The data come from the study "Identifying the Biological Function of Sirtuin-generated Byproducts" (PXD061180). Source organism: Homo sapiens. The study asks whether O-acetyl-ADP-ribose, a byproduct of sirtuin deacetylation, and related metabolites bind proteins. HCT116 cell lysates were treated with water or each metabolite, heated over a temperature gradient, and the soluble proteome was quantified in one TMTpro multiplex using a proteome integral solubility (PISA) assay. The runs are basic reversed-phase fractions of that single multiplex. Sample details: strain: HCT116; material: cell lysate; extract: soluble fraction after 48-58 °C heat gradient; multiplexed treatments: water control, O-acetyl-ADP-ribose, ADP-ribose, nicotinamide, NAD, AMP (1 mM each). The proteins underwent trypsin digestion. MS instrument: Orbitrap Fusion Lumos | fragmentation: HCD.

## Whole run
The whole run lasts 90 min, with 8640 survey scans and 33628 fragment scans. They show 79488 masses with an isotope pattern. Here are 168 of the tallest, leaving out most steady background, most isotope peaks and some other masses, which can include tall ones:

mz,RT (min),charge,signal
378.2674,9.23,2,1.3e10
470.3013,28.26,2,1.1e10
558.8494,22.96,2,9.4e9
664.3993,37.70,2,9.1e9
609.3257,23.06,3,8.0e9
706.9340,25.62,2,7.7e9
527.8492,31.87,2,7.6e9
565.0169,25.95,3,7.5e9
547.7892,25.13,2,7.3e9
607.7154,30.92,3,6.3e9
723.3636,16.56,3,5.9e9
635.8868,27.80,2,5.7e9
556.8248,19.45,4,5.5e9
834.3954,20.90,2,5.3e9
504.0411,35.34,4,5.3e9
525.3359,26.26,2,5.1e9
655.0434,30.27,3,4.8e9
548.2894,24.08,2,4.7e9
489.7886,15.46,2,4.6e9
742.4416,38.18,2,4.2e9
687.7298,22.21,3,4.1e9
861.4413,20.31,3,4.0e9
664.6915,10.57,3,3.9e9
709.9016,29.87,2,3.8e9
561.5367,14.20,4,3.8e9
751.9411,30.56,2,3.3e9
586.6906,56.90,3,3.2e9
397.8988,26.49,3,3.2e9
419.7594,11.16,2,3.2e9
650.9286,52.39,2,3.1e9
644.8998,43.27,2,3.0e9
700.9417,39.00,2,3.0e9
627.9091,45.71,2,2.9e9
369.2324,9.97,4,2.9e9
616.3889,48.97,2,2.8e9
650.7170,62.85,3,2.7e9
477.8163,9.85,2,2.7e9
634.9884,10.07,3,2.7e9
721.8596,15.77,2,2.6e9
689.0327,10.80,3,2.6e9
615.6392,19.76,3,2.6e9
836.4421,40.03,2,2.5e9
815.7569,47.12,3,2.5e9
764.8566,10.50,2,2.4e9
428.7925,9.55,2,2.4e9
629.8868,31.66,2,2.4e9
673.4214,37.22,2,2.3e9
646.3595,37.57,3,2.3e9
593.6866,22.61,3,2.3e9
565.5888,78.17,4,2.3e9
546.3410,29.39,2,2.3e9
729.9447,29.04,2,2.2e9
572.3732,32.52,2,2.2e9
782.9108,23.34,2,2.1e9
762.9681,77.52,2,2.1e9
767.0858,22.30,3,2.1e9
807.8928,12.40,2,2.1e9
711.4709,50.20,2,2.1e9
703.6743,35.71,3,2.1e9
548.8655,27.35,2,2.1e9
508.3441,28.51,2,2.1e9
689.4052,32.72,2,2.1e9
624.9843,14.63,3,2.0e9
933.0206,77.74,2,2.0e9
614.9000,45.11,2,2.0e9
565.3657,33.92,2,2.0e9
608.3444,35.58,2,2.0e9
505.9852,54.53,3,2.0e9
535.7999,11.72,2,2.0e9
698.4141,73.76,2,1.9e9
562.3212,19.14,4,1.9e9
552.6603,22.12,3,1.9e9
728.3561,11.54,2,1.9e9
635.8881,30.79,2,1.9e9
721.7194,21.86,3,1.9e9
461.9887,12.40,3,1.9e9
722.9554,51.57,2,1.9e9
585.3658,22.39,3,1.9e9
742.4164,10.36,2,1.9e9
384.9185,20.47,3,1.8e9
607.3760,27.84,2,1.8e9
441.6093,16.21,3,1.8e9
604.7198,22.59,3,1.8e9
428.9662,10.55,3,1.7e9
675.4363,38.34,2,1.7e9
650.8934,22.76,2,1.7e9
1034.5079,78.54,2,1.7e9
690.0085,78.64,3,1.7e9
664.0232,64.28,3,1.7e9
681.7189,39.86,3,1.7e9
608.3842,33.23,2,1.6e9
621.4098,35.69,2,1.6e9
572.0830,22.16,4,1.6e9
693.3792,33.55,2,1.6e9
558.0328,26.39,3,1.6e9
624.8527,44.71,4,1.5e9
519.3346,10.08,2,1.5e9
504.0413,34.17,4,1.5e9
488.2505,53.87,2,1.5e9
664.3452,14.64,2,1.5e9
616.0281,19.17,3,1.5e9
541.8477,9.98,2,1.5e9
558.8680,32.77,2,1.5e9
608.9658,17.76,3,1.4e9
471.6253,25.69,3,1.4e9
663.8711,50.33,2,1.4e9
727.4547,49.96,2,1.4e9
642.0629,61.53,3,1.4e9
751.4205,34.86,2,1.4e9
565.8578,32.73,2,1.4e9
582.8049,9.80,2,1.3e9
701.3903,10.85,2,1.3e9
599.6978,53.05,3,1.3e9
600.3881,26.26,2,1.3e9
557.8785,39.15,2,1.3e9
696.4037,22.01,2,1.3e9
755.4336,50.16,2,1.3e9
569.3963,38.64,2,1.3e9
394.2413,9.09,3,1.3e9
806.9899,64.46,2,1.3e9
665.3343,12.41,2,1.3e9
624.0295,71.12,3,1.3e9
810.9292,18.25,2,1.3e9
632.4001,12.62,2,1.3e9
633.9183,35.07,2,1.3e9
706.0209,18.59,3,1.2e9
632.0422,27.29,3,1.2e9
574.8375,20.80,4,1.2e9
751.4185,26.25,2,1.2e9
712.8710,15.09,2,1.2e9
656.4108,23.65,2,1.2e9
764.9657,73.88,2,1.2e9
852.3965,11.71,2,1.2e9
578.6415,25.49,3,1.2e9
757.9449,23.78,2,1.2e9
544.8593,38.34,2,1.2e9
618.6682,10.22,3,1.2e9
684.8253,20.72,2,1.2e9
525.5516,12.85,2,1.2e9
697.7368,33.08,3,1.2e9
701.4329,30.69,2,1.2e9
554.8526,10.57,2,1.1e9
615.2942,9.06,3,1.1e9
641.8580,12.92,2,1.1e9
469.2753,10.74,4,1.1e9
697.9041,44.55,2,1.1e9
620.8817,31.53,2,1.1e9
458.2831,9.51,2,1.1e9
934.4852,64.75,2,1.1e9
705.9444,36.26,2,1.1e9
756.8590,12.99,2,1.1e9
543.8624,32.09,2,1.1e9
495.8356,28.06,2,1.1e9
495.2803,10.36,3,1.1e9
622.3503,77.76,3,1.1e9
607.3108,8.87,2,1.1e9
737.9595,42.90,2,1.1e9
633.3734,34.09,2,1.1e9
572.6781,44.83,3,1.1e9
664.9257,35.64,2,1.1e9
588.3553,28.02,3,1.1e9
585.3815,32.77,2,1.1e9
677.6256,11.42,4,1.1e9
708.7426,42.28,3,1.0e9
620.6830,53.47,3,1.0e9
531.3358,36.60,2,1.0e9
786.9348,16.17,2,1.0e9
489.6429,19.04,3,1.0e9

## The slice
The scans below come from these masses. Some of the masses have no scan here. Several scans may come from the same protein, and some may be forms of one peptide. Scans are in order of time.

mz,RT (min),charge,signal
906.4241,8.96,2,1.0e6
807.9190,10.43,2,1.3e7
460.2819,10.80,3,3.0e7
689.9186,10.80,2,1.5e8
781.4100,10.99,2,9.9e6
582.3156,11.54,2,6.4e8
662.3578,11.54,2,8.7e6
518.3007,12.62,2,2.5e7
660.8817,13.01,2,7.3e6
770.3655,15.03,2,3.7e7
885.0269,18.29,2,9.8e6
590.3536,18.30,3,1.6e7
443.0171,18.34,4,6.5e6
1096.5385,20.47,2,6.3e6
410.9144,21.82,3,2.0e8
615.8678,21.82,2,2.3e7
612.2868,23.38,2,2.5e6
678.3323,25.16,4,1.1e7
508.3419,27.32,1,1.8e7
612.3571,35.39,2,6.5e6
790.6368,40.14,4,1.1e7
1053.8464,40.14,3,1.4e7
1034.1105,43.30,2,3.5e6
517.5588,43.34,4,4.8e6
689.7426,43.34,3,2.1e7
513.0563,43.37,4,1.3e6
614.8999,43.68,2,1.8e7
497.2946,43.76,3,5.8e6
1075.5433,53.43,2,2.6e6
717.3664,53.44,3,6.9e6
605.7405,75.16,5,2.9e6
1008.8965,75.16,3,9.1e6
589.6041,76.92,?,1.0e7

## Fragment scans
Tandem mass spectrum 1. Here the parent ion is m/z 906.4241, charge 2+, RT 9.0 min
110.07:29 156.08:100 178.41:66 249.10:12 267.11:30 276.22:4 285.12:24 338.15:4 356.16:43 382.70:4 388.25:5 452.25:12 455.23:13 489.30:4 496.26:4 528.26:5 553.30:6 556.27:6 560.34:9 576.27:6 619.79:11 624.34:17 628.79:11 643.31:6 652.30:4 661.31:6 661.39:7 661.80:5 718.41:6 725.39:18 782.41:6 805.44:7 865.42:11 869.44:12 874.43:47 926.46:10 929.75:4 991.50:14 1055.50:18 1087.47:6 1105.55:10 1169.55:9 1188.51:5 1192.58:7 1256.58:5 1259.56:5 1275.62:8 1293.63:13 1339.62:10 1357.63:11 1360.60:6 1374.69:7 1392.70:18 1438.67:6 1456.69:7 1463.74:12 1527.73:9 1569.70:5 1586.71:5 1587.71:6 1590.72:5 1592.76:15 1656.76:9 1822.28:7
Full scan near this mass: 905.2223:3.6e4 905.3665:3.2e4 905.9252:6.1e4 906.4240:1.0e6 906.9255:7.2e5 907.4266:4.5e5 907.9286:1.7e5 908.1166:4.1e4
Top hit: [+304.2071]-M[+15.9949]TATGSGENSTVAEH (99%)
Explained peaks: 110.07 (imm. H); 156.08 (y_1); 267.11 (y_2-H2O); 285.12 (y_2); 338.15 (y_3-H2O); 356.16 (y_3); 452.25 (b_1); 455.23 (y_4); 489.30 (b_2-CH4SO); 553.30 (b_2); 556.27 (y_5); 560.34 (b_3-CH4SO); 624.34 (b_3); 643.31 (y_6); 661.39 (b_4-CH4SO); 718.41 (b_5-CH4SO); 725.39 (b_4); 782.41 (b_5); 805.44 (b_6-CH4SO); 869.44 (b_6); 874.43 (precursor-CH4SO²⁺); 926.46 (b_7); 991.50 (b_8-CH4SO); 1055.50 (b_8); 1087.47 (y_11); 1105.55 (b_9-CH4SO); 1169.55 (b_9); 1188.51 (y_12); 1192.58 (b_10-CH4SO); 1256.58 (b_10); 1259.56 (y_13); 1293.63 (b_11-CH4SO); 1339.62 (b_11-H2O); 1357.63 (b_11); 1360.60 (y_14); 1392.70 (b_12-CH4SO); 1438.67 (b_12-H2O); 1456.69 (b_12); 1463.74 (b_13-CH4SO); 1527.73 (b_13)

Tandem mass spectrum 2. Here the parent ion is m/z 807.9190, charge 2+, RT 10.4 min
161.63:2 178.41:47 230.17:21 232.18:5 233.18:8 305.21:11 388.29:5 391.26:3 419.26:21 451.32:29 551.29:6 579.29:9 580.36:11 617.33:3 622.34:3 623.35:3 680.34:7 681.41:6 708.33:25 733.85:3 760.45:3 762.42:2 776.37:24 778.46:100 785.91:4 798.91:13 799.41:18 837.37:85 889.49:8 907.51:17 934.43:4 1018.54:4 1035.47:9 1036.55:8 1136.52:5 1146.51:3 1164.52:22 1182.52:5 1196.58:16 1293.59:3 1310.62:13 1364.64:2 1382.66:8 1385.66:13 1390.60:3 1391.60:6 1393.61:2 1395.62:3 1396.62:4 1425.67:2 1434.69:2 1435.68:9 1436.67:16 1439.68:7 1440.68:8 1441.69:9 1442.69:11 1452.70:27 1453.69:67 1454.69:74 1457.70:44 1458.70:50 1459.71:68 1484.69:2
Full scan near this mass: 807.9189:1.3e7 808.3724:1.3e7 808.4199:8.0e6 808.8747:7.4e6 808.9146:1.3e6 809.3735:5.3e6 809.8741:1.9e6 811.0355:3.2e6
Top hit: [+304.2071]-NC[+57.0215]EEPTEK[+304.2071] (99%)
Explained peaks: 305.21 (tag ion); 391.26 (a_1); 419.26 (b_1); 451.32 (y_1); 551.29 (a_2); 579.29 (b_2); 580.36 (y_2); 680.34 (a_3); 681.41 (y_3); 708.33 (b_3); 760.45 (y_4-H2O); 778.46 (y_4); 798.91 (precursor-H2O²⁺); 799.41 (precursor-NH3²⁺); 837.37 (b_4); 889.49 (y_5-H2O); 907.51 (y_5); 934.43 (b_5); 1018.54 (y_6-H2O); 1035.47 (b_6); 1036.55 (y_6); 1136.52 (a_7); 1146.51 (b_7-H2O); 1164.52 (b_7); 1196.58 (y_7)

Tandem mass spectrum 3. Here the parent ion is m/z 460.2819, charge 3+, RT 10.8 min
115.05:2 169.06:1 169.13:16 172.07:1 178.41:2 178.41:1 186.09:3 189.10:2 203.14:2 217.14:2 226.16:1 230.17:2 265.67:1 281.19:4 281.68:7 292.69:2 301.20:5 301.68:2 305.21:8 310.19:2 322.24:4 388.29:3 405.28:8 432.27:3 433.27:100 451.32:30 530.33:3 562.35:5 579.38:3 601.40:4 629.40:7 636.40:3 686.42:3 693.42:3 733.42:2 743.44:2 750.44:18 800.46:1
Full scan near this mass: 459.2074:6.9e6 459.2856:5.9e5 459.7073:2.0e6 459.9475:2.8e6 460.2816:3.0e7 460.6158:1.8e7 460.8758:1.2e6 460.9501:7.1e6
Top hit: [+304.2071]-QPVGGGQK[+304.2071] (99%)
Explained peaks: 115.05 (GG internal); 172.07 (GGG internal); 186.09 (GQ internal); 226.16 (y_1²⁺); 281.68 (y_2-NH3²⁺); 305.21 (tag ion); 310.19 (y_3-NH3²⁺); 405.28 (a_1); 433.27 (b_1); 451.32 (y_1); 530.33 (b_2); 562.35 (y_2-NH3); 579.38 (y_2); 601.40 (a_3); 629.40 (b_3); 636.40 (y_3); 686.42 (b_4); 693.42 (y_4); 733.42 (y_5-NH3); 743.44 (b_5); 750.44 (y_5); 800.46 (b_6)

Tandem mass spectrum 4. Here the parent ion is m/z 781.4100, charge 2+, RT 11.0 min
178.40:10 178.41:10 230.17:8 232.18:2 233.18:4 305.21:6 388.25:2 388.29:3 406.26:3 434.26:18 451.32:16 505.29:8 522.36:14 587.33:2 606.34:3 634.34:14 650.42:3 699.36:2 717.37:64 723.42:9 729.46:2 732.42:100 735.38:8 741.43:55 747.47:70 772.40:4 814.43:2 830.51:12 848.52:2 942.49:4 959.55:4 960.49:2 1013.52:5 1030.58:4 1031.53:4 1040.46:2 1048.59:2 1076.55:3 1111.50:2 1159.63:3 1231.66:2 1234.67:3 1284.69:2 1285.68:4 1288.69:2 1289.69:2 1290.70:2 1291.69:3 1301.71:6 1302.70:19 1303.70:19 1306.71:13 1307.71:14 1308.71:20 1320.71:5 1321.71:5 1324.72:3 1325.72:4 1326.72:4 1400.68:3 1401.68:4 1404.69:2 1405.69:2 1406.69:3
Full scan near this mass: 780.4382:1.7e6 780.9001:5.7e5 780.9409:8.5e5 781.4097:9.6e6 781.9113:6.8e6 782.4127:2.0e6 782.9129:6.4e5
Top hit: [+304.2071]-EAET[+79.9663]PQAK[+304.2071] (99%)
Explained peaks: 305.21 (tag ion); 406.26 (a_1); 434.26 (b_1); 451.32 (y_1); 505.29 (b_2); 522.36 (y_2); 606.34 (a_3); 634.34 (b_3); 650.42 (y_3); 717.37 (b_4-H3PO4); 729.46 (y_4-H2O); 732.42 (precursor-H3PO4²⁺); 747.47 (y_4); 772.40 (precursor-H2O²⁺); 814.43 (b_5-H3PO4); 830.51 (y_5-H3PO4); 942.49 (b_6-H3PO4); 959.55 (y_6-H3PO4); 1013.52 (b_7-H3PO4); 1030.58 (y_7-H3PO4); 1040.46 (b_6); 1111.50 (b_7)

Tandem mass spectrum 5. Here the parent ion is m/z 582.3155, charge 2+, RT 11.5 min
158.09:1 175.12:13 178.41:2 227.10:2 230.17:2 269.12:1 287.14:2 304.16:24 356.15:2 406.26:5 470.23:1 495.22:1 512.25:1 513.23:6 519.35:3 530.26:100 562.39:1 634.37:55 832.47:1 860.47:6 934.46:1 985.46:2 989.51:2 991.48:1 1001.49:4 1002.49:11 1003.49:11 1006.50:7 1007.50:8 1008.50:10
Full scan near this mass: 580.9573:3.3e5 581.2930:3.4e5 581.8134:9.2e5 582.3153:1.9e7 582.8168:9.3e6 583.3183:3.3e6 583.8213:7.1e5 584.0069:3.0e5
Top hit: [+304.2071]-TIDPEER (98%)
Explained peaks: 158.09 (y_1-NH3); 175.12 (y_1); 227.10 (PE internal); 287.14 (y_2-NH3); 304.16 (y_2); 356.15 (PEE internal); 406.26 (b_1); 512.25 (y_4-H2O); 513.23 (y_4-NH3); 519.35 (b_2); 530.26 (y_4); 634.37 (b_3); 832.47 (a_5); 860.47 (b_5); 989.51 (b_6)

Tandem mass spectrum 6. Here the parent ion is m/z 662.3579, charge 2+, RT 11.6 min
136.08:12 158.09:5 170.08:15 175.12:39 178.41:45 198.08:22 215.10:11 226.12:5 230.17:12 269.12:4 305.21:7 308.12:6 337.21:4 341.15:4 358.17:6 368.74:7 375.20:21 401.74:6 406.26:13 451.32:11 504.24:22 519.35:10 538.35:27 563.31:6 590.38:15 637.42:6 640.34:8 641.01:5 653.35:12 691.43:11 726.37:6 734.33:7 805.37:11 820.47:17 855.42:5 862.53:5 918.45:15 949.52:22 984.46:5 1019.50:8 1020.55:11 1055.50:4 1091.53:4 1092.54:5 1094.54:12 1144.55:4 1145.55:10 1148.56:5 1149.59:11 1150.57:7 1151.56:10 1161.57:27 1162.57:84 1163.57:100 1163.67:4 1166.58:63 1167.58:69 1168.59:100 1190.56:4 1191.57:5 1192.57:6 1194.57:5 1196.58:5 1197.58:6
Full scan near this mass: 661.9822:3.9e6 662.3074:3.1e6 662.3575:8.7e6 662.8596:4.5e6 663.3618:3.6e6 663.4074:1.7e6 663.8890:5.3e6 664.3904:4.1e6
Top hit: [+304.2071]-TLATEEAER (99%)
Explained peaks: 158.09 (y_1-NH3); 175.12 (y_1); 305.21 (tag ion); 358.17 (y_3-NH3); 375.20 (y_3); 406.26 (b_1); 504.24 (y_4); 519.35 (b_2); 590.38 (b_3); 653.35 (precursor-H2O²⁺); 691.43 (b_4); 734.33 (y_6); 805.37 (y_7); 820.47 (b_5); 918.45 (y_8); 949.52 (b_6); 1020.55 (b_7); 1149.59 (b_8)

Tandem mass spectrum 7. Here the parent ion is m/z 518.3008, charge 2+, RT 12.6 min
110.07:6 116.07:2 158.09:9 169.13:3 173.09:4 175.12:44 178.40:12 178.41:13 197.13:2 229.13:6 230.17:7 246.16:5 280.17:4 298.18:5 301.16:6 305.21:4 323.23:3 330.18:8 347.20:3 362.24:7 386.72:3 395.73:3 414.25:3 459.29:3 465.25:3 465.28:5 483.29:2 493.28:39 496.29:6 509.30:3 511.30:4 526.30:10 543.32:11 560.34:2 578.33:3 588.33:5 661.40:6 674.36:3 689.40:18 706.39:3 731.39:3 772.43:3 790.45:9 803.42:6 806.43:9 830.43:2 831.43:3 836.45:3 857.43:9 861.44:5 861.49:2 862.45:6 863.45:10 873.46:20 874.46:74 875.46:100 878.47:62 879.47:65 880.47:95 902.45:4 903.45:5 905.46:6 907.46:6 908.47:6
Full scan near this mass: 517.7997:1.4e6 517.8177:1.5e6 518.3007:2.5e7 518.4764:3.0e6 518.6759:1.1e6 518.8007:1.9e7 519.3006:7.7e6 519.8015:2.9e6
Top hit: [+304.2071]-GMPVTAR (98%)
Explained peaks: 158.09 (y_1-NH3); 175.12 (y_1); 229.13 (y_2-NH3); 246.16 (y_2); 280.17 (PVT-H2O internal); 298.18 (PVT internal); 305.21 (tag ion); 330.18 (y_3-NH3); 347.20 (y_3); 362.24 (b_1); 465.28 (a_2); 493.28 (b_2); 509.30 (precursor-H2O²⁺); 526.30 (y_5-NH3); 543.32 (y_5); 661.40 (a_4); 674.36 (y_6); 689.40 (b_4); 772.43 (b_5-H2O); 790.45 (b_5); 861.49 (b_6)

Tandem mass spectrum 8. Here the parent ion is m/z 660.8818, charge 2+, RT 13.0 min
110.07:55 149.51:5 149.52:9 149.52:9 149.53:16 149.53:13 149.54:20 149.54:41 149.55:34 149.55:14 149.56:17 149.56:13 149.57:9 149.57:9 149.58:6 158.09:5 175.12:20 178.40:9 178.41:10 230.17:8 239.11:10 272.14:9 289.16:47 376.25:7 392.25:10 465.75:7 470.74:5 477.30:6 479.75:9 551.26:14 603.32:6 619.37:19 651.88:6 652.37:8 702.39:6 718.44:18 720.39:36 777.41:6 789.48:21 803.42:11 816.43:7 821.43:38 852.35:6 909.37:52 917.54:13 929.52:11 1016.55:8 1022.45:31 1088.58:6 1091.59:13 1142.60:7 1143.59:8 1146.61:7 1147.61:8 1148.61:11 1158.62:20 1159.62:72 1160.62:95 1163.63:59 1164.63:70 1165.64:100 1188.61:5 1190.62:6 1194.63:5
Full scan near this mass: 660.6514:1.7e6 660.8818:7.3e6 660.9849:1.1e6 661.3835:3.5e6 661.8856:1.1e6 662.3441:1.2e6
Top hit: [+304.2071]-SLNVAQQTR (90%)
Explained peaks: 158.09 (y_1-NH3); 175.12 (y_1); 392.25 (b_1); 603.32 (y_5); 619.37 (b_3); 651.88 (precursor-H2O²⁺); 652.37 (precursor-NH3²⁺); 702.39 (y_6); 718.44 (b_4); 789.48 (b_5); 816.43 (y_7); 917.54 (b_6); 929.52 (y_8)

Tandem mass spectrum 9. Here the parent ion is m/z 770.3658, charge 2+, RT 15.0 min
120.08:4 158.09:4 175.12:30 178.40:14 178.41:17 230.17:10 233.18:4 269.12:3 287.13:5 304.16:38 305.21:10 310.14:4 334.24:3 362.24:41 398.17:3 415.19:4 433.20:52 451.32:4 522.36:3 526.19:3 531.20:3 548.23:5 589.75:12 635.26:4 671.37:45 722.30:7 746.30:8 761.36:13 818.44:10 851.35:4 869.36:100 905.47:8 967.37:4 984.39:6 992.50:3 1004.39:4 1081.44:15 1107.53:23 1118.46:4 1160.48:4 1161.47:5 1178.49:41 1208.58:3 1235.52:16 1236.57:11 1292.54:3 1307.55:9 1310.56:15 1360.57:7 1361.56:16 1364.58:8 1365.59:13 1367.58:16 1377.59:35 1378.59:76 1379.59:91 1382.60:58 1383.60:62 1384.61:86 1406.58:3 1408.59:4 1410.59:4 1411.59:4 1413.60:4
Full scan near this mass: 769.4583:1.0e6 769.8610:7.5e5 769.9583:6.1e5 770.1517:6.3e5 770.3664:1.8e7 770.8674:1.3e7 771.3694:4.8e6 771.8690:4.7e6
Top hit: [+304.2071]-GPPDFSSDEER (99%)
Explained peaks: 120.08 (imm. F); 158.09 (y_1-NH3); 175.12 (y_1); 287.13 (y_2-NH3); 304.16 (y_2); 305.21 (tag ion); 310.14 (PPD internal); 334.24 (a_1); 362.24 (b_1); 415.19 (y_3-H2O); 433.20 (y_3); 531.20 (y_4-NH3); 548.23 (y_4); 589.75 (y_10²⁺); 635.26 (y_5); 671.37 (b_4); 722.30 (y_6); 761.36 (precursor-H2O²⁺); 818.44 (b_5); 851.35 (y_7-H2O); 869.36 (y_7); 905.47 (b_6); 967.37 (y_8-NH3); 984.39 (y_8); 992.50 (b_7); 1081.44 (y_9); 1107.53 (b_8); 1160.48 (y_10-H2O); 1161.47 (y_10-NH3); 1178.49 (y_10); 1208.58 (a_9); 1236.57 (b_9)

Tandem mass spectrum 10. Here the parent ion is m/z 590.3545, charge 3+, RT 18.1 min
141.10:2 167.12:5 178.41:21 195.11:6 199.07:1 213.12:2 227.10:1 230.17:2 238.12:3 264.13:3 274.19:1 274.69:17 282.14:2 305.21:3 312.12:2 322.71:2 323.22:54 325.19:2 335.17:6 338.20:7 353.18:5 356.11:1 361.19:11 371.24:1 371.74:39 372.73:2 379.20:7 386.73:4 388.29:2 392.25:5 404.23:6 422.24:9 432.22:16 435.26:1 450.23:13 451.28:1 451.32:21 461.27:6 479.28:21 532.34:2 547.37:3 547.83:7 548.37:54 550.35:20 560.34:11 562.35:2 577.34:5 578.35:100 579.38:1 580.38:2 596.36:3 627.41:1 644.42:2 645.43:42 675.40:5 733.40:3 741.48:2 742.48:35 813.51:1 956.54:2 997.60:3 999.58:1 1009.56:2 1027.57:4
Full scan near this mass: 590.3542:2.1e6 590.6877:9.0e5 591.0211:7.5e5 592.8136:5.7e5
Top hit: [+304.2071]-SSVPPPSAPPPK[+304.2071] (99%)
Explained peaks: 167.12 (PP-CO internal); 195.11 (PP internal); 264.13 (PPS-H2O internal); 274.69 (y_2²⁺); 282.14 (PPS internal); 305.21 (tag ion); 323.22 (y_3²⁺); 353.18 (PPSA internal); 371.74 (y_4²⁺); 379.20 (PPPS internal); 392.25 (b_1); 450.23 (PPPSA internal); 451.28 (a_2); 451.32 (y_1); 461.27 (b_2-H2O); 479.28 (b_2); 547.83 (y_8²⁺); 548.37 (y_2); 550.35 (a_3); 560.34 (b_3-H2O); 578.35 (b_3); 596.36 (y_9²⁺); 627.41 (y_3-H2O); 645.43 (y_3); 675.40 (b_4); 742.48 (y_4); 813.51 (y_5); 956.54 (b_7); 997.60 (y_7); 999.58 (a_8); 1009.56 (b_8-H2O); 1027.57 (b_8)

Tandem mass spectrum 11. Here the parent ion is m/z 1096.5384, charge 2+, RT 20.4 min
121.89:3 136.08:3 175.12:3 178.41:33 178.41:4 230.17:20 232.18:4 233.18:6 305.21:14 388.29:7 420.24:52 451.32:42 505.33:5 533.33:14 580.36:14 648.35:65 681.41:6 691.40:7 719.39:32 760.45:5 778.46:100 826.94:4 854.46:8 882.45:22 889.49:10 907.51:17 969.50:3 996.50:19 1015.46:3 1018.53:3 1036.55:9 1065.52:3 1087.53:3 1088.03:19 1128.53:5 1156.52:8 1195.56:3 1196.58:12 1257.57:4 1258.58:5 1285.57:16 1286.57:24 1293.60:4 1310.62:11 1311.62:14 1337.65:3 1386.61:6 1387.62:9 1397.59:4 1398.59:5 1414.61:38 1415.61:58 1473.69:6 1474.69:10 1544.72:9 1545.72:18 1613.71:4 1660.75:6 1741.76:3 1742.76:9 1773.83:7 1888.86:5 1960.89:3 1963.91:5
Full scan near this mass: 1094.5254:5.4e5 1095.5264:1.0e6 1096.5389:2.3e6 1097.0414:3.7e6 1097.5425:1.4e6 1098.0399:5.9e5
Relative to scan 2, the neutral mass is about 577.24 Da heavier. Recurring here: that scan's y_1, y_2, y_3, y_4, y_5, y_6 and y_7. Shifted by that mass: scan 2's b_1 to 996.50 (b_6 here), b_2 to 1156.52 (b_7 here), b_3 to 1285.57 (b_8 here), b_4 to 1414.61 (b_9 here), b_7 to 1741.76 (b_12 here).
Top hit: [+304.2071]-DIN[+0.9840]AYNC[+57.0215]EEPTEK[+304.2071] (99%)
Explained peaks: 136.08 (imm. Y); 305.21 (tag ion); 420.24 (b_1); 451.32 (y_1); 505.33 (a_2); 533.33 (b_2); 580.36 (y_2); 648.35 (b_3); 681.41 (y_3); 691.40 (a_4); 719.39 (b_4); 760.45 (y_4-H2O); 778.46 (y_4); 854.46 (a_5); 882.45 (b_5); 889.49 (y_5-H2O); 907.51 (y_5); 996.50 (b_6); 1018.53 (y_6-H2O); 1036.55 (y_6); 1087.53 (precursor-H2O²⁺); 1088.03 (precursor-NH3²⁺); 1128.53 (a_7); 1156.52 (b_7); 1196.58 (y_7); 1257.57 (a_8); 1258.58 (a_8 M+1); 1285.57 (b_8); 1286.57 (b_8 M+1); 1293.60 (y_8-NH3); 1310.62 (y_8); 1311.62 (y_8 M+1); 1386.61 (a_9); 1387.62 (a_9 M+1); 1397.59 (b_9-NH3); 1398.59 (b_9-NH3 M+1); 1414.61 (b_9); 1415.61 (b_9 M+1); 1473.69 (y_9); 1544.72 (y_10); 1741.76 (b_12)

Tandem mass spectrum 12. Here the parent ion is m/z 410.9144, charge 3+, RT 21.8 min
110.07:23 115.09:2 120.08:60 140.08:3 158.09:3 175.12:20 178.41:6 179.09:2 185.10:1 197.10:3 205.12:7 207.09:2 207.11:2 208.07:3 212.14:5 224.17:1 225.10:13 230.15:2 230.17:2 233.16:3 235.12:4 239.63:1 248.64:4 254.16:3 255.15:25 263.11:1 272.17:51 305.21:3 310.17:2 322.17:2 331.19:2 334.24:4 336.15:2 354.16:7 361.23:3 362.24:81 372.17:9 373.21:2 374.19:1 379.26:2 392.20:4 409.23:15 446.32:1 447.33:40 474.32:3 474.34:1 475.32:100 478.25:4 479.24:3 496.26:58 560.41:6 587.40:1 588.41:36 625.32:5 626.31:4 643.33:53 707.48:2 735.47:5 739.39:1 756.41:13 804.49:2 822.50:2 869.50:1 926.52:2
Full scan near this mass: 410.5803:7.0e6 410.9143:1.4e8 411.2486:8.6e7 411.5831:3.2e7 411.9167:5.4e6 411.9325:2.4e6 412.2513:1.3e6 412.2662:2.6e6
Top hit: [+304.2071]-GILFSHPR (99%)
Explained peaks: 110.07 (imm. H); 120.08 (imm. F); 158.09 (y_1-NH3); 175.12 (y_1); 197.10 (SH-CO internal); 205.12 (y_3²⁺); 207.09 (SH-H2O internal); 225.10 (SH internal); 235.12 (HP internal); 239.63 (y_4-H2O²⁺); 248.64 (y_4²⁺); 254.16 (y_2-H2O); 255.15 (y_2-NH3); 272.17 (y_2); 305.21 (tag ion); 322.17 (y_5²⁺); 334.24 (a_1); 354.16 (FSH-H2O internal); 362.24 (b_1); 372.17 (FSH internal); 392.20 (y_3-NH3); 409.23 (y_3); 447.33 (a_2); 475.32 (b_2); 478.25 (y_4-H2O); 479.24 (y_4-NH3); 496.26 (y_4); 560.41 (a_3); 588.41 (b_3); 625.32 (y_5-H2O); 626.31 (y_5-NH3); 643.33 (y_5); 707.48 (a_4); 735.47 (b_4); 739.39 (y_6-NH3); 756.41 (y_6); 804.49 (b_5-H2O); 822.50 (b_5); 869.50 (y_7)

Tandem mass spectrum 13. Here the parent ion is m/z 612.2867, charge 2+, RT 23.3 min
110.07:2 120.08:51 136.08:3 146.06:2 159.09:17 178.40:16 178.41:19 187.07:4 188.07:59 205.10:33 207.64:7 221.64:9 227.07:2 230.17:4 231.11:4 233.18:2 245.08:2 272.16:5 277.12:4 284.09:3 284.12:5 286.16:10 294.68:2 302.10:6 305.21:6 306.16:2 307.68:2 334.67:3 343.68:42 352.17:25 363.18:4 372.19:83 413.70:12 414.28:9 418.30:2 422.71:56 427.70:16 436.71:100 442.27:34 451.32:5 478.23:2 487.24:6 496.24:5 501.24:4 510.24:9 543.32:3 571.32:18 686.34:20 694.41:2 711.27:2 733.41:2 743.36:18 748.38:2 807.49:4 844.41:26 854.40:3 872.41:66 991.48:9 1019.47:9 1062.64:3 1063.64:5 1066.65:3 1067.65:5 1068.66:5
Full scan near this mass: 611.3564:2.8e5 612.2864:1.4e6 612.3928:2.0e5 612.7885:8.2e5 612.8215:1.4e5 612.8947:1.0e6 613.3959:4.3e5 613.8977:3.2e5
Top hit: [+304.2071]-HEDGEFW (98%)
Explained peaks: 110.07 (imm. H); 120.08 (imm. F); 159.09 (imm. W); 187.07 (GE internal); 205.10 (y_1); 227.07 (ED-H2O internal); 245.08 (ED internal); 277.12 (EF internal); 284.09 (EDG-H2O internal); 302.10 (EDG internal); 305.21 (tag ion); 352.17 (y_2); 363.18 (b_4-H2O²⁺); 372.19 (b_4²⁺); 414.28 (a_1); 427.70 (b_5-H2O²⁺); 436.71 (b_5²⁺); 442.27 (b_1); 501.24 (b_6-H2O²⁺); 510.24 (b_6²⁺); 543.32 (a_2); 571.32 (b_2); 686.34 (b_3); 743.36 (b_4); 844.41 (a_5); 854.40 (b_5-H2O); 872.41 (b_5); 991.48 (a_6); 1019.47 (b_6)

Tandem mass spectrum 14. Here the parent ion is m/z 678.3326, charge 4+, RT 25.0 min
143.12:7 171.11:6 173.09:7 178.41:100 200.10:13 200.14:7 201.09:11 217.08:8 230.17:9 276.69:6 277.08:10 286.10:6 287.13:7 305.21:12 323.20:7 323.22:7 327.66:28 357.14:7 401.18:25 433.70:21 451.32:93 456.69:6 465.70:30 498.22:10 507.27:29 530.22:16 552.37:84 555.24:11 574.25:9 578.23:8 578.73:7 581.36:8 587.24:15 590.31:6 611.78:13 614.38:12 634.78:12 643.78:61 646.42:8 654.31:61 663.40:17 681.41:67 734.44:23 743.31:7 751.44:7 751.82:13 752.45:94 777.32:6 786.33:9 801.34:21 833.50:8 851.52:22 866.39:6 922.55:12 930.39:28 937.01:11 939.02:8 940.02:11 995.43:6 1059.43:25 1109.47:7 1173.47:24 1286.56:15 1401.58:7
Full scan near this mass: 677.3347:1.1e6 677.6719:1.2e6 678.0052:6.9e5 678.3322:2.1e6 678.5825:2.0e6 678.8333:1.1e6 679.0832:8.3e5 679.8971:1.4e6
Top hit: [+304.2071]-SDM[+15.9949]M[+15.9949]EENIDTSAQAVAETK[+304.2071] (99%)
Explained peaks: 143.12 (AV-CO internal); 171.11 (AV internal); 173.09 (AE-CO internal); 200.10 (AQ internal); 201.09 (AE internal); 217.08 (DT internal); 276.69 (y_2²⁺); 277.08 (M[+15.9949]E internal); 287.13 (SAQ internal); 305.21 (tag ion); 451.32 (y_1); 507.27 (b_2); 552.37 (y_2); 590.31 (b_3-CH4SO); 654.31 (b_3); 663.40 (y_3-H2O); 681.41 (y_3); 734.44 (y_4-H2O); 752.45 (y_4); 801.34 (b_4); 833.50 (y_5-H2O); 851.52 (y_5); 866.39 (b_5-CH4SO); 922.55 (y_6); 930.39 (b_5); 995.43 (b_6-CH4SO); 1059.43 (b_6); 1109.47 (b_7-CH4SO); 1173.47 (b_7); 1286.56 (b_8); 1401.58 (b_9)

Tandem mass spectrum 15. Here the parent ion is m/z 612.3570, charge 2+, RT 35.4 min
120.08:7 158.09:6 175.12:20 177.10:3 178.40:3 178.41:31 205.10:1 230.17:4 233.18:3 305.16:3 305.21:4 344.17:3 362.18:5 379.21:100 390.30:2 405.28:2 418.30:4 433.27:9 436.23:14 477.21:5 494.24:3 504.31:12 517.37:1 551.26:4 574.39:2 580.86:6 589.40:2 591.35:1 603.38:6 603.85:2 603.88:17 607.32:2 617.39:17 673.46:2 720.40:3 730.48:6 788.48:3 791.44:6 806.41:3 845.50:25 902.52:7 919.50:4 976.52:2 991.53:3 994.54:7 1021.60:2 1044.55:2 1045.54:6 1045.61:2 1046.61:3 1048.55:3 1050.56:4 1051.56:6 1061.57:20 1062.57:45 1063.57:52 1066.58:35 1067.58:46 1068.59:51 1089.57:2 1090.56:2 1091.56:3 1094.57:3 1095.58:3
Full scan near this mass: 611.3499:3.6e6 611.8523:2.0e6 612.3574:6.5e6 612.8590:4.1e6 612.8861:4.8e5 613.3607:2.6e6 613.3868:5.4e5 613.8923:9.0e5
Top hit: [+304.2071]-QALIDGFR (99%)
Explained peaks: 120.08 (imm. F); 158.09 (y_1-NH3); 175.12 (y_1); 305.16 (y_2-NH3); 305.21 (tag ion); 362.18 (y_3-NH3); 379.21 (y_3); 405.28 (a_1); 433.27 (b_1); 477.21 (y_4-NH3); 494.24 (y_4); 504.31 (b_2); 589.40 (a_3); 603.85 (precursor-NH3²⁺); 607.32 (y_5); 617.39 (b_3); 720.40 (y_6); 730.48 (b_4); 791.44 (y_7); 845.50 (b_5); 902.52 (b_6)

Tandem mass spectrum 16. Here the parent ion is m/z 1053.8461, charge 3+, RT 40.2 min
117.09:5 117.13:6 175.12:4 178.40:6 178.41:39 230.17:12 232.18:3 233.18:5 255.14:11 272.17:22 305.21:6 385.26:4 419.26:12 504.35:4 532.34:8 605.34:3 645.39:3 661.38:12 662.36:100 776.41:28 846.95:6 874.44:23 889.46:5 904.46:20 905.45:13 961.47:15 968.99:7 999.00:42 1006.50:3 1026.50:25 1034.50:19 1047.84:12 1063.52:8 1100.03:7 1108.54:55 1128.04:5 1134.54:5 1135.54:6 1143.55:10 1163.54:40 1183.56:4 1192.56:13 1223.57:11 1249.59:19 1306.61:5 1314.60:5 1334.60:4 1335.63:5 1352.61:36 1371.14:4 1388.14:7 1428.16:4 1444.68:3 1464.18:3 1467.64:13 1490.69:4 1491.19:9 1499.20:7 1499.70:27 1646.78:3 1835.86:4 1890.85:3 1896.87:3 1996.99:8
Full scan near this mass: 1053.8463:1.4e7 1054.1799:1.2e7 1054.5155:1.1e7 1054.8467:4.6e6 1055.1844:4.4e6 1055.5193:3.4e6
Top hit: [+304.2071]-NLEDEEEPK[+304.2071]DEDFSPDGGYIPR (99%)
Explained peaks: 175.12 (y_1); 255.14 (y_2-NH3); 272.17 (y_2); 305.21 (tag ion); 385.26 (y_3); 419.26 (b_1); 504.35 (a_2); 532.34 (b_2); 605.34 (y_5); 645.39 (PK[+304.2071]D internal); 661.38 (b_3); 662.36 (y_6); 776.41 (b_4); 846.95 (b_9²⁺); 874.44 (y_8); 889.46 (PK[+304.2071]DED internal); 904.46 (b_10²⁺); 905.45 (b_5); 961.47 (y_9); 968.99 (b_11²⁺); 999.00 (y_15²⁺); 1006.50 (a_6); 1026.50 (b_12²⁺); 1034.50 (b_6); 1047.84 (precursor-H2O³⁺); 1063.52 (y_16²⁺); 1100.03 (b_13²⁺); 1108.54 (y_10); 1128.04 (y_17²⁺); 1134.54 (b_14-H2O²⁺); 1135.54 (a_7); 1143.55 (b_14²⁺); 1163.54 (b_7); 1183.56 (b_15-NH3²⁺); 1192.56 (y_18²⁺); 1223.57 (y_11); 1249.59 (b_16²⁺); 1306.61 (b_18²⁺); 1314.60 (y_20²⁺); 1334.60 (y_12-H2O); 1352.61 (y_12); 1371.14 (y_21²⁺); 1388.14 (b_19²⁺); 1444.68 (b_20²⁺); 1467.64 (y_13); 1996.99 (y_15)

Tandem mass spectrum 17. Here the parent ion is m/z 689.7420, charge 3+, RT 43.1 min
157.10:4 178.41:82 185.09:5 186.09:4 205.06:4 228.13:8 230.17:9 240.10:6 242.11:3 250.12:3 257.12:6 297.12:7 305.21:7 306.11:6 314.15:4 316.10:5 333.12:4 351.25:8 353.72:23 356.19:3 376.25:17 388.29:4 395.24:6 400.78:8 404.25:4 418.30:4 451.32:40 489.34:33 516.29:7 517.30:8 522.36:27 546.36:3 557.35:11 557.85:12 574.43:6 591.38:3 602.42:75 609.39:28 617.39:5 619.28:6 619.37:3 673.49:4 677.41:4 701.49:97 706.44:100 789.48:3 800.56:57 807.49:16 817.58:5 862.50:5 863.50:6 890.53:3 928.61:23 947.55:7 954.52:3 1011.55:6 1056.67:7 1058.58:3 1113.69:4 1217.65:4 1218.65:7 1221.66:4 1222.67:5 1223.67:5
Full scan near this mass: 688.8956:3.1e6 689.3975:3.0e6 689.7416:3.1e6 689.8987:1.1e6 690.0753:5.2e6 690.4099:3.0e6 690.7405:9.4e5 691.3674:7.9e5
Top hit: [+304.2071]-ALIVVQQGM[+15.9949]TPSAK[+304.2071] (99%)
Explained peaks: 157.10 (PS-CO internal); 185.09 (PS internal); 186.09 (QG internal); 205.06 (GM[+15.9949] internal); 228.13 (VQ internal); 257.12 (QQ internal); 305.21 (tag ion); 306.11 (GM[+15.9949]T internal); 314.15 (QQG internal); 333.12 (QGM[+15.9949] internal); 353.72 (y_4²⁺); 356.19 (VQQ internal); 376.25 (b_1); 395.24 (y_5-H2O²⁺); 404.25 (y_5²⁺); 451.32 (y_1); 489.34 (b_2); 522.36 (y_2); 574.43 (a_3); 591.38 (y_3-H2O); 602.42 (b_3); 609.39 (y_3); 673.49 (a_4); 701.49 (b_4); 706.44 (y_4); 789.48 (y_5-H2O); 800.56 (b_5); 807.49 (y_5); 890.53 (y_6-CH4SO); 928.61 (b_6); 947.55 (y_7-CH4SO); 954.52 (y_6); 1011.55 (y_7); 1056.67 (b_7); 1113.69 (b_8)

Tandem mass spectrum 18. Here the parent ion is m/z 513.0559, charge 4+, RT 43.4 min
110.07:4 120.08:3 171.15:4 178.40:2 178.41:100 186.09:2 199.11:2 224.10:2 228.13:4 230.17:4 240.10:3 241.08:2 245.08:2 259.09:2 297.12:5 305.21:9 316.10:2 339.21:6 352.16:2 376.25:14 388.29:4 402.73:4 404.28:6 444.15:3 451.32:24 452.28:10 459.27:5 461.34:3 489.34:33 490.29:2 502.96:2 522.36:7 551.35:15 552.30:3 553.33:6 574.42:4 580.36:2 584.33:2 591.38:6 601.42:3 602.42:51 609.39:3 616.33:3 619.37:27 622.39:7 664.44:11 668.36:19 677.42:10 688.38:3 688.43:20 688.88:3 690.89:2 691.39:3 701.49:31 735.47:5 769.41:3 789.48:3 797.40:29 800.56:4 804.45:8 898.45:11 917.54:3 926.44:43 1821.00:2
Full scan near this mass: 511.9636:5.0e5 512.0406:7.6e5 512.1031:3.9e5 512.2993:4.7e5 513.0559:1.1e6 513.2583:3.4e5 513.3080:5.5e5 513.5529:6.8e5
Against scan 17, the neutral mass is about 18.01 Da lighter. Shared peaks include that scan's b_1, b_2, b_3, b_4, b_5, y_1 and y_2. Shifted by that mass: scan 17's y_3 to 591.38, y_4 to 688.43, y_5 to 789.48.
Top hit: [+304.2071]-ALIVVQQGM[+15.9949]TPS[-18.0106]AK[+304.2071] (70%); or [+304.2071]-ALIVVQQGM[+15.9949]T[-18.0106]PSAK[+304.2071] (15%)
Positional isomers that this scan does not fully resolve.
Explained peaks (first sequence): 305.21 (tag ion); 376.25 (b_1); 451.32 (y_1); 461.34 (a_2); 489.34 (b_2); 522.36 (y_2); 552.30 (y_8-H2O²⁺); 574.42 (a_3); 591.38 (y_3); 602.42 (b_3); 616.33 (y_9-H2O²⁺); 688.43 (y_4); 701.49 (b_4); 789.48 (y_5); 800.56 (b_5)

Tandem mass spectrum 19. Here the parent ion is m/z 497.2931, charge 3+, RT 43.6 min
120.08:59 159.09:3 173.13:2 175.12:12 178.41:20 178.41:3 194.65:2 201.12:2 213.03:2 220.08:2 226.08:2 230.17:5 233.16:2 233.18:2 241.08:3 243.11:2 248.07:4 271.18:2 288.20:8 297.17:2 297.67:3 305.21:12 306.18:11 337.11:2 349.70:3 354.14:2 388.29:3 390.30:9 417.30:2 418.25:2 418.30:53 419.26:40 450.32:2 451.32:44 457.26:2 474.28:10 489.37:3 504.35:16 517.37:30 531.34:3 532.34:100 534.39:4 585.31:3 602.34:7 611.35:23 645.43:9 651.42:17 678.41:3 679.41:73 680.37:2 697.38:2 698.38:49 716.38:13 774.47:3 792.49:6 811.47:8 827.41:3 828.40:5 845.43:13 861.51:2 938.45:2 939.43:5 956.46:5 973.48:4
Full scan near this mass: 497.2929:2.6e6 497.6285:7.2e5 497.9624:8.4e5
Top hit: [+304.2071]-NLFISC[+57.0215]K[+304.2071] (99%)
Explained peaks: 120.08 (imm. F); 173.13 (IS-CO internal); 201.12 (IS internal); 220.08 (SC[+57.0215]-CO internal); 248.07 (SC[+57.0215] internal); 297.67 (y_2-NH3²⁺); 305.21 (tag ion); 306.18 (y_2²⁺); 349.70 (y_3²⁺); 419.26 (b_1); 451.32 (y_1); 504.35 (a_2); 532.34 (b_2); 611.35 (y_2); 651.42 (a_3); 679.41 (b_3); 680.37 (y_3-H2O); 698.38 (y_3); 792.49 (b_4); 811.47 (y_4); 861.51 (b_5-H2O)

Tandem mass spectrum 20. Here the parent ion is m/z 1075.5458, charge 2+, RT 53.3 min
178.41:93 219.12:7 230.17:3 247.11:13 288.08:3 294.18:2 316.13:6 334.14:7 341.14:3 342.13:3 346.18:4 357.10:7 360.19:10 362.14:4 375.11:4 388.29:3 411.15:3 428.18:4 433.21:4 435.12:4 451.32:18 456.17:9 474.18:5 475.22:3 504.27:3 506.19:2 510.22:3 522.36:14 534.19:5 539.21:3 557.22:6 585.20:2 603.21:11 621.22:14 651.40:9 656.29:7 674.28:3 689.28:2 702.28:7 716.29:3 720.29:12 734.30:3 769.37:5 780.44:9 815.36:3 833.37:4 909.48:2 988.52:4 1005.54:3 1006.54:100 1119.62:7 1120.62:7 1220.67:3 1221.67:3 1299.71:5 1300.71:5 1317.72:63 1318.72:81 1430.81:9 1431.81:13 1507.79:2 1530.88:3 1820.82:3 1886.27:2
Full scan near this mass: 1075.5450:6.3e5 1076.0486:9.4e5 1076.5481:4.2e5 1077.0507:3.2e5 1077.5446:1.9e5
Top hit: DGDSVM[+15.9949]VLPTIPEEEAK[+304.2071] (99%)
Explained peaks: 219.12 (VM[+15.9949]-CO internal); 247.11 (VM[+15.9949] internal); 288.08 (b_3); 316.13 (SVM[+15.9949]-H2O internal); 334.14 (SVM[+15.9949] internal); 346.18 (VM[+15.9949]V internal); 357.10 (b_4-H2O); 360.19 (M[+15.9949]VL internal); 375.11 (b_4); 433.21 (SVM[+15.9949]V internal); 451.32 (y_1); 456.17 (b_5-H2O); 474.18 (b_5); 522.36 (y_2); 557.22 (b_6-CH4SO); 603.21 (b_6-H2O); 621.22 (b_6); 651.40 (y_3); 656.29 (b_7-CH4SO); 702.28 (b_7-H2O); 720.29 (b_7); 769.37 (b_8-CH4SO); 780.44 (y_4); 815.36 (b_8-H2O); 833.37 (b_8); 909.48 (y_5); 988.52 (y_6-H2O); 1006.54 (y_6); 1119.62 (y_7); 1120.62 (y_7 M+1); 1220.67 (y_8); 1221.67 (y_8 M+1); 1299.71 (y_9-H2O); 1300.71 (y_9-H2O M+1); 1317.72 (y_9); 1318.72 (y_9 M+1); 1430.81 (y_10); 1431.81 (y_10 M+1)

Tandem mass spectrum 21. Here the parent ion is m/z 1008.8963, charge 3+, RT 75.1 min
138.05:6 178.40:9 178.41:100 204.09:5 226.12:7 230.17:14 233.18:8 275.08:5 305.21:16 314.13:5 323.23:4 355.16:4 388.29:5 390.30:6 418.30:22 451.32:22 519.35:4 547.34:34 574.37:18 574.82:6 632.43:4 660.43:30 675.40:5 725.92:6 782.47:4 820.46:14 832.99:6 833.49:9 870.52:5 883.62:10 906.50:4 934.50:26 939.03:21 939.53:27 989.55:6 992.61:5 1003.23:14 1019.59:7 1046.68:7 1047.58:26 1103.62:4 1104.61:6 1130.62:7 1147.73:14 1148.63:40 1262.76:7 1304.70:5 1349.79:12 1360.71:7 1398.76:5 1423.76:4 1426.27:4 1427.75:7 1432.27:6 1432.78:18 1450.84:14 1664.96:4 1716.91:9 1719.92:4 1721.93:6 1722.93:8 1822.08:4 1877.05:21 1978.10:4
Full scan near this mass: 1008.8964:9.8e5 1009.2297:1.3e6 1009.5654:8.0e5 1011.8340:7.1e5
Top hit: [+304.2071]-LEIC[+57.0215]NLTPDTLTSDTYK[+304.2071]K[+304.2071] (99%)
Explained peaks: 275.08 (C[+57.0215]N internal); 305.21 (tag ion); 314.13 (TPD internal); 390.30 (a_1); 418.30 (b_1); 451.32 (y_1); 519.35 (a_2); 547.34 (b_2); 574.37 (y_4²⁺); 632.43 (a_3); 660.43 (b_3); 675.40 (y_6²⁺); 725.92 (y_7²⁺); 782.47 (y_8²⁺); 820.46 (b_4); 832.99 (y_9²⁺); 833.49 (y_9²⁺ M+1); 883.62 (y_2); 906.50 (a_5); 934.50 (b_5); 939.03 (y_11²⁺); 939.53 (y_11²⁺ M+1); 989.55 (y_12²⁺); 1003.23 (precursor-NH3³⁺); 1019.59 (a_6); 1046.68 (y_3); 1047.58 (b_6); 1130.62 (b_7-H2O); 1147.73 (y_4); 1148.63 (b_7); 1262.76 (y_5); 1349.79 (y_6); 1360.71 (b_9); 1450.84 (y_7); 1664.96 (y_9); 1877.05 (y_11); 1978.10 (y_12)

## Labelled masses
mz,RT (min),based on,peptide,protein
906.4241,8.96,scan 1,[+304.2071]-M[+15.9949]TATGSGENSTVAEH,COPS6
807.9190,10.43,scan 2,[+304.2071]-NC[+57.0215]EEPTEK[+304.2071],PRDX6
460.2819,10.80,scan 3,[+304.2071]-QPVGGGQK[+304.2071],NOLC1
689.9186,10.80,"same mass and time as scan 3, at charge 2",[+304.2071]-QPVGGGQK[+304.2071],NOLC1
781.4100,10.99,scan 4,[+304.2071]-EAET[+79.9663]PQAK[+304.2071],NOLC1
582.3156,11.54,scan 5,[+304.2071]-TIDPEER,CAPN2
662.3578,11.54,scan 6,[+304.2071]-TLATEEAER,COPS6
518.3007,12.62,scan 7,[+304.2071]-GMPVTAR,PRDX6
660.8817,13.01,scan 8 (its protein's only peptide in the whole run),[+304.2071]-SLNVAQQTR,MTMR9 (rests on one peptide)
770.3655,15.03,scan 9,[+304.2071]-GPPDFSSDEER,TMPO
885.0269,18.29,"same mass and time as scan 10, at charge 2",[+304.2071]-SSVPPPSAPPPK[+304.2071],NOLC1
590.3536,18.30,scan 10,[+304.2071]-SSVPPPSAPPPK[+304.2071],NOLC1
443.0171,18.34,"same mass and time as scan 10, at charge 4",[+304.2071]-SSVPPPSAPPPK[+304.2071],NOLC1
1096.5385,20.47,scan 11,[+304.2071]-DIN[+0.9840]AYNC[+57.0215]EEPTEK[+304.2071],PRDX6
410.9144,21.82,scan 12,[+304.2071]-GILFSHPR,PRDX6
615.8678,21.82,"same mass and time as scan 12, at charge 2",[+304.2071]-GILFSHPR,PRDX6
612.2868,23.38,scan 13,[+304.2071]-HEDGEFW,CAPN2
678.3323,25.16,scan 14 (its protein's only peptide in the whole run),[+304.2071]-SDM[+15.9949]M[+15.9949]EENIDTSAQAVAETK[+304.2071],HMGN5 (rests on one peptide)
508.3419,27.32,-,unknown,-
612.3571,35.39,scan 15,[+304.2071]-QALIDGFR,CBL
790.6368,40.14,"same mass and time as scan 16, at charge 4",[+304.2071]-NLEDEEEPK[+304.2071]DEDFSPDGGYIPR,TXNDC12
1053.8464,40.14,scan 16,[+304.2071]-NLEDEEEPK[+304.2071]DEDFSPDGGYIPR,TXNDC12
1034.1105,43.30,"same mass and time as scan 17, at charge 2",[+304.2071]-ALIVVQQGM[+15.9949]TPSAK[+304.2071],POLR2E
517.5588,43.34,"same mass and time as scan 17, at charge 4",[+304.2071]-ALIVVQQGM[+15.9949]TPSAK[+304.2071],POLR2E
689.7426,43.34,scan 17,[+304.2071]-ALIVVQQGM[+15.9949]TPSAK[+304.2071],POLR2E
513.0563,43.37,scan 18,[+304.2071]-ALIVVQQGM[+15.9949]TPS[-18.0106]AK[+304.2071] (site uncertain),POLR2E
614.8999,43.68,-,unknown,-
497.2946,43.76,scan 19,[+304.2071]-NLFISC[+57.0215]K[+304.2071],TMPO
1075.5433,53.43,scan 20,DGDSVM[+15.9949]VLPTIPEEEAK[+304.2071],PRDX6
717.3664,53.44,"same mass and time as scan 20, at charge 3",DGDSVM[+15.9949]VLPTIPEEEAK[+304.2071],PRDX6
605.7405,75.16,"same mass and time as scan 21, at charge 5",[+304.2071]-LEIC[+57.0215]NLTPDTLTSDTYK[+304.2071]K[+304.2071],CAPN2
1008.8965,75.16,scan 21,[+304.2071]-LEIC[+57.0215]NLTPDTLTSDTYK[+304.2071]K[+304.2071],CAPN2
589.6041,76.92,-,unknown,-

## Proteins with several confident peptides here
- Scans 1 and 6: 2 peptides of COP9 signalosome complex subunit 6 (COPS6, Q7L5N1). These scans cover residues 189-197 and 206-220 of its 327 residues.
- Scans 2, 7, 11, 12 and 20: 5 peptides of Peroxiredoxin-6 (PRDX6, P30041). These scans cover residues 34-41, 85-97, 126-132 and 183-199 of its 224 residues.
- Scans 3, 4 and 10: 3 peptides of Nucleolar and coiled-body phosphoprotein 1 (NOLC1, Q14978). These scans cover residues 290-301, 408-415 and 594-601 of its 699 residues.
- Scans 5, 13 and 21: 3 peptides of Calpain-2 catalytic subunit (CAPN2, P17655). These scans cover residues 306-312, 319-325 and 338-355 of its 700 residues.
- Scans 9 and 19: 2 peptides of Lamina-associated polypeptide 2, isoform alpha (TMPO, P42166). These scans cover residues 61-71 and 275-281 of its 694 residues.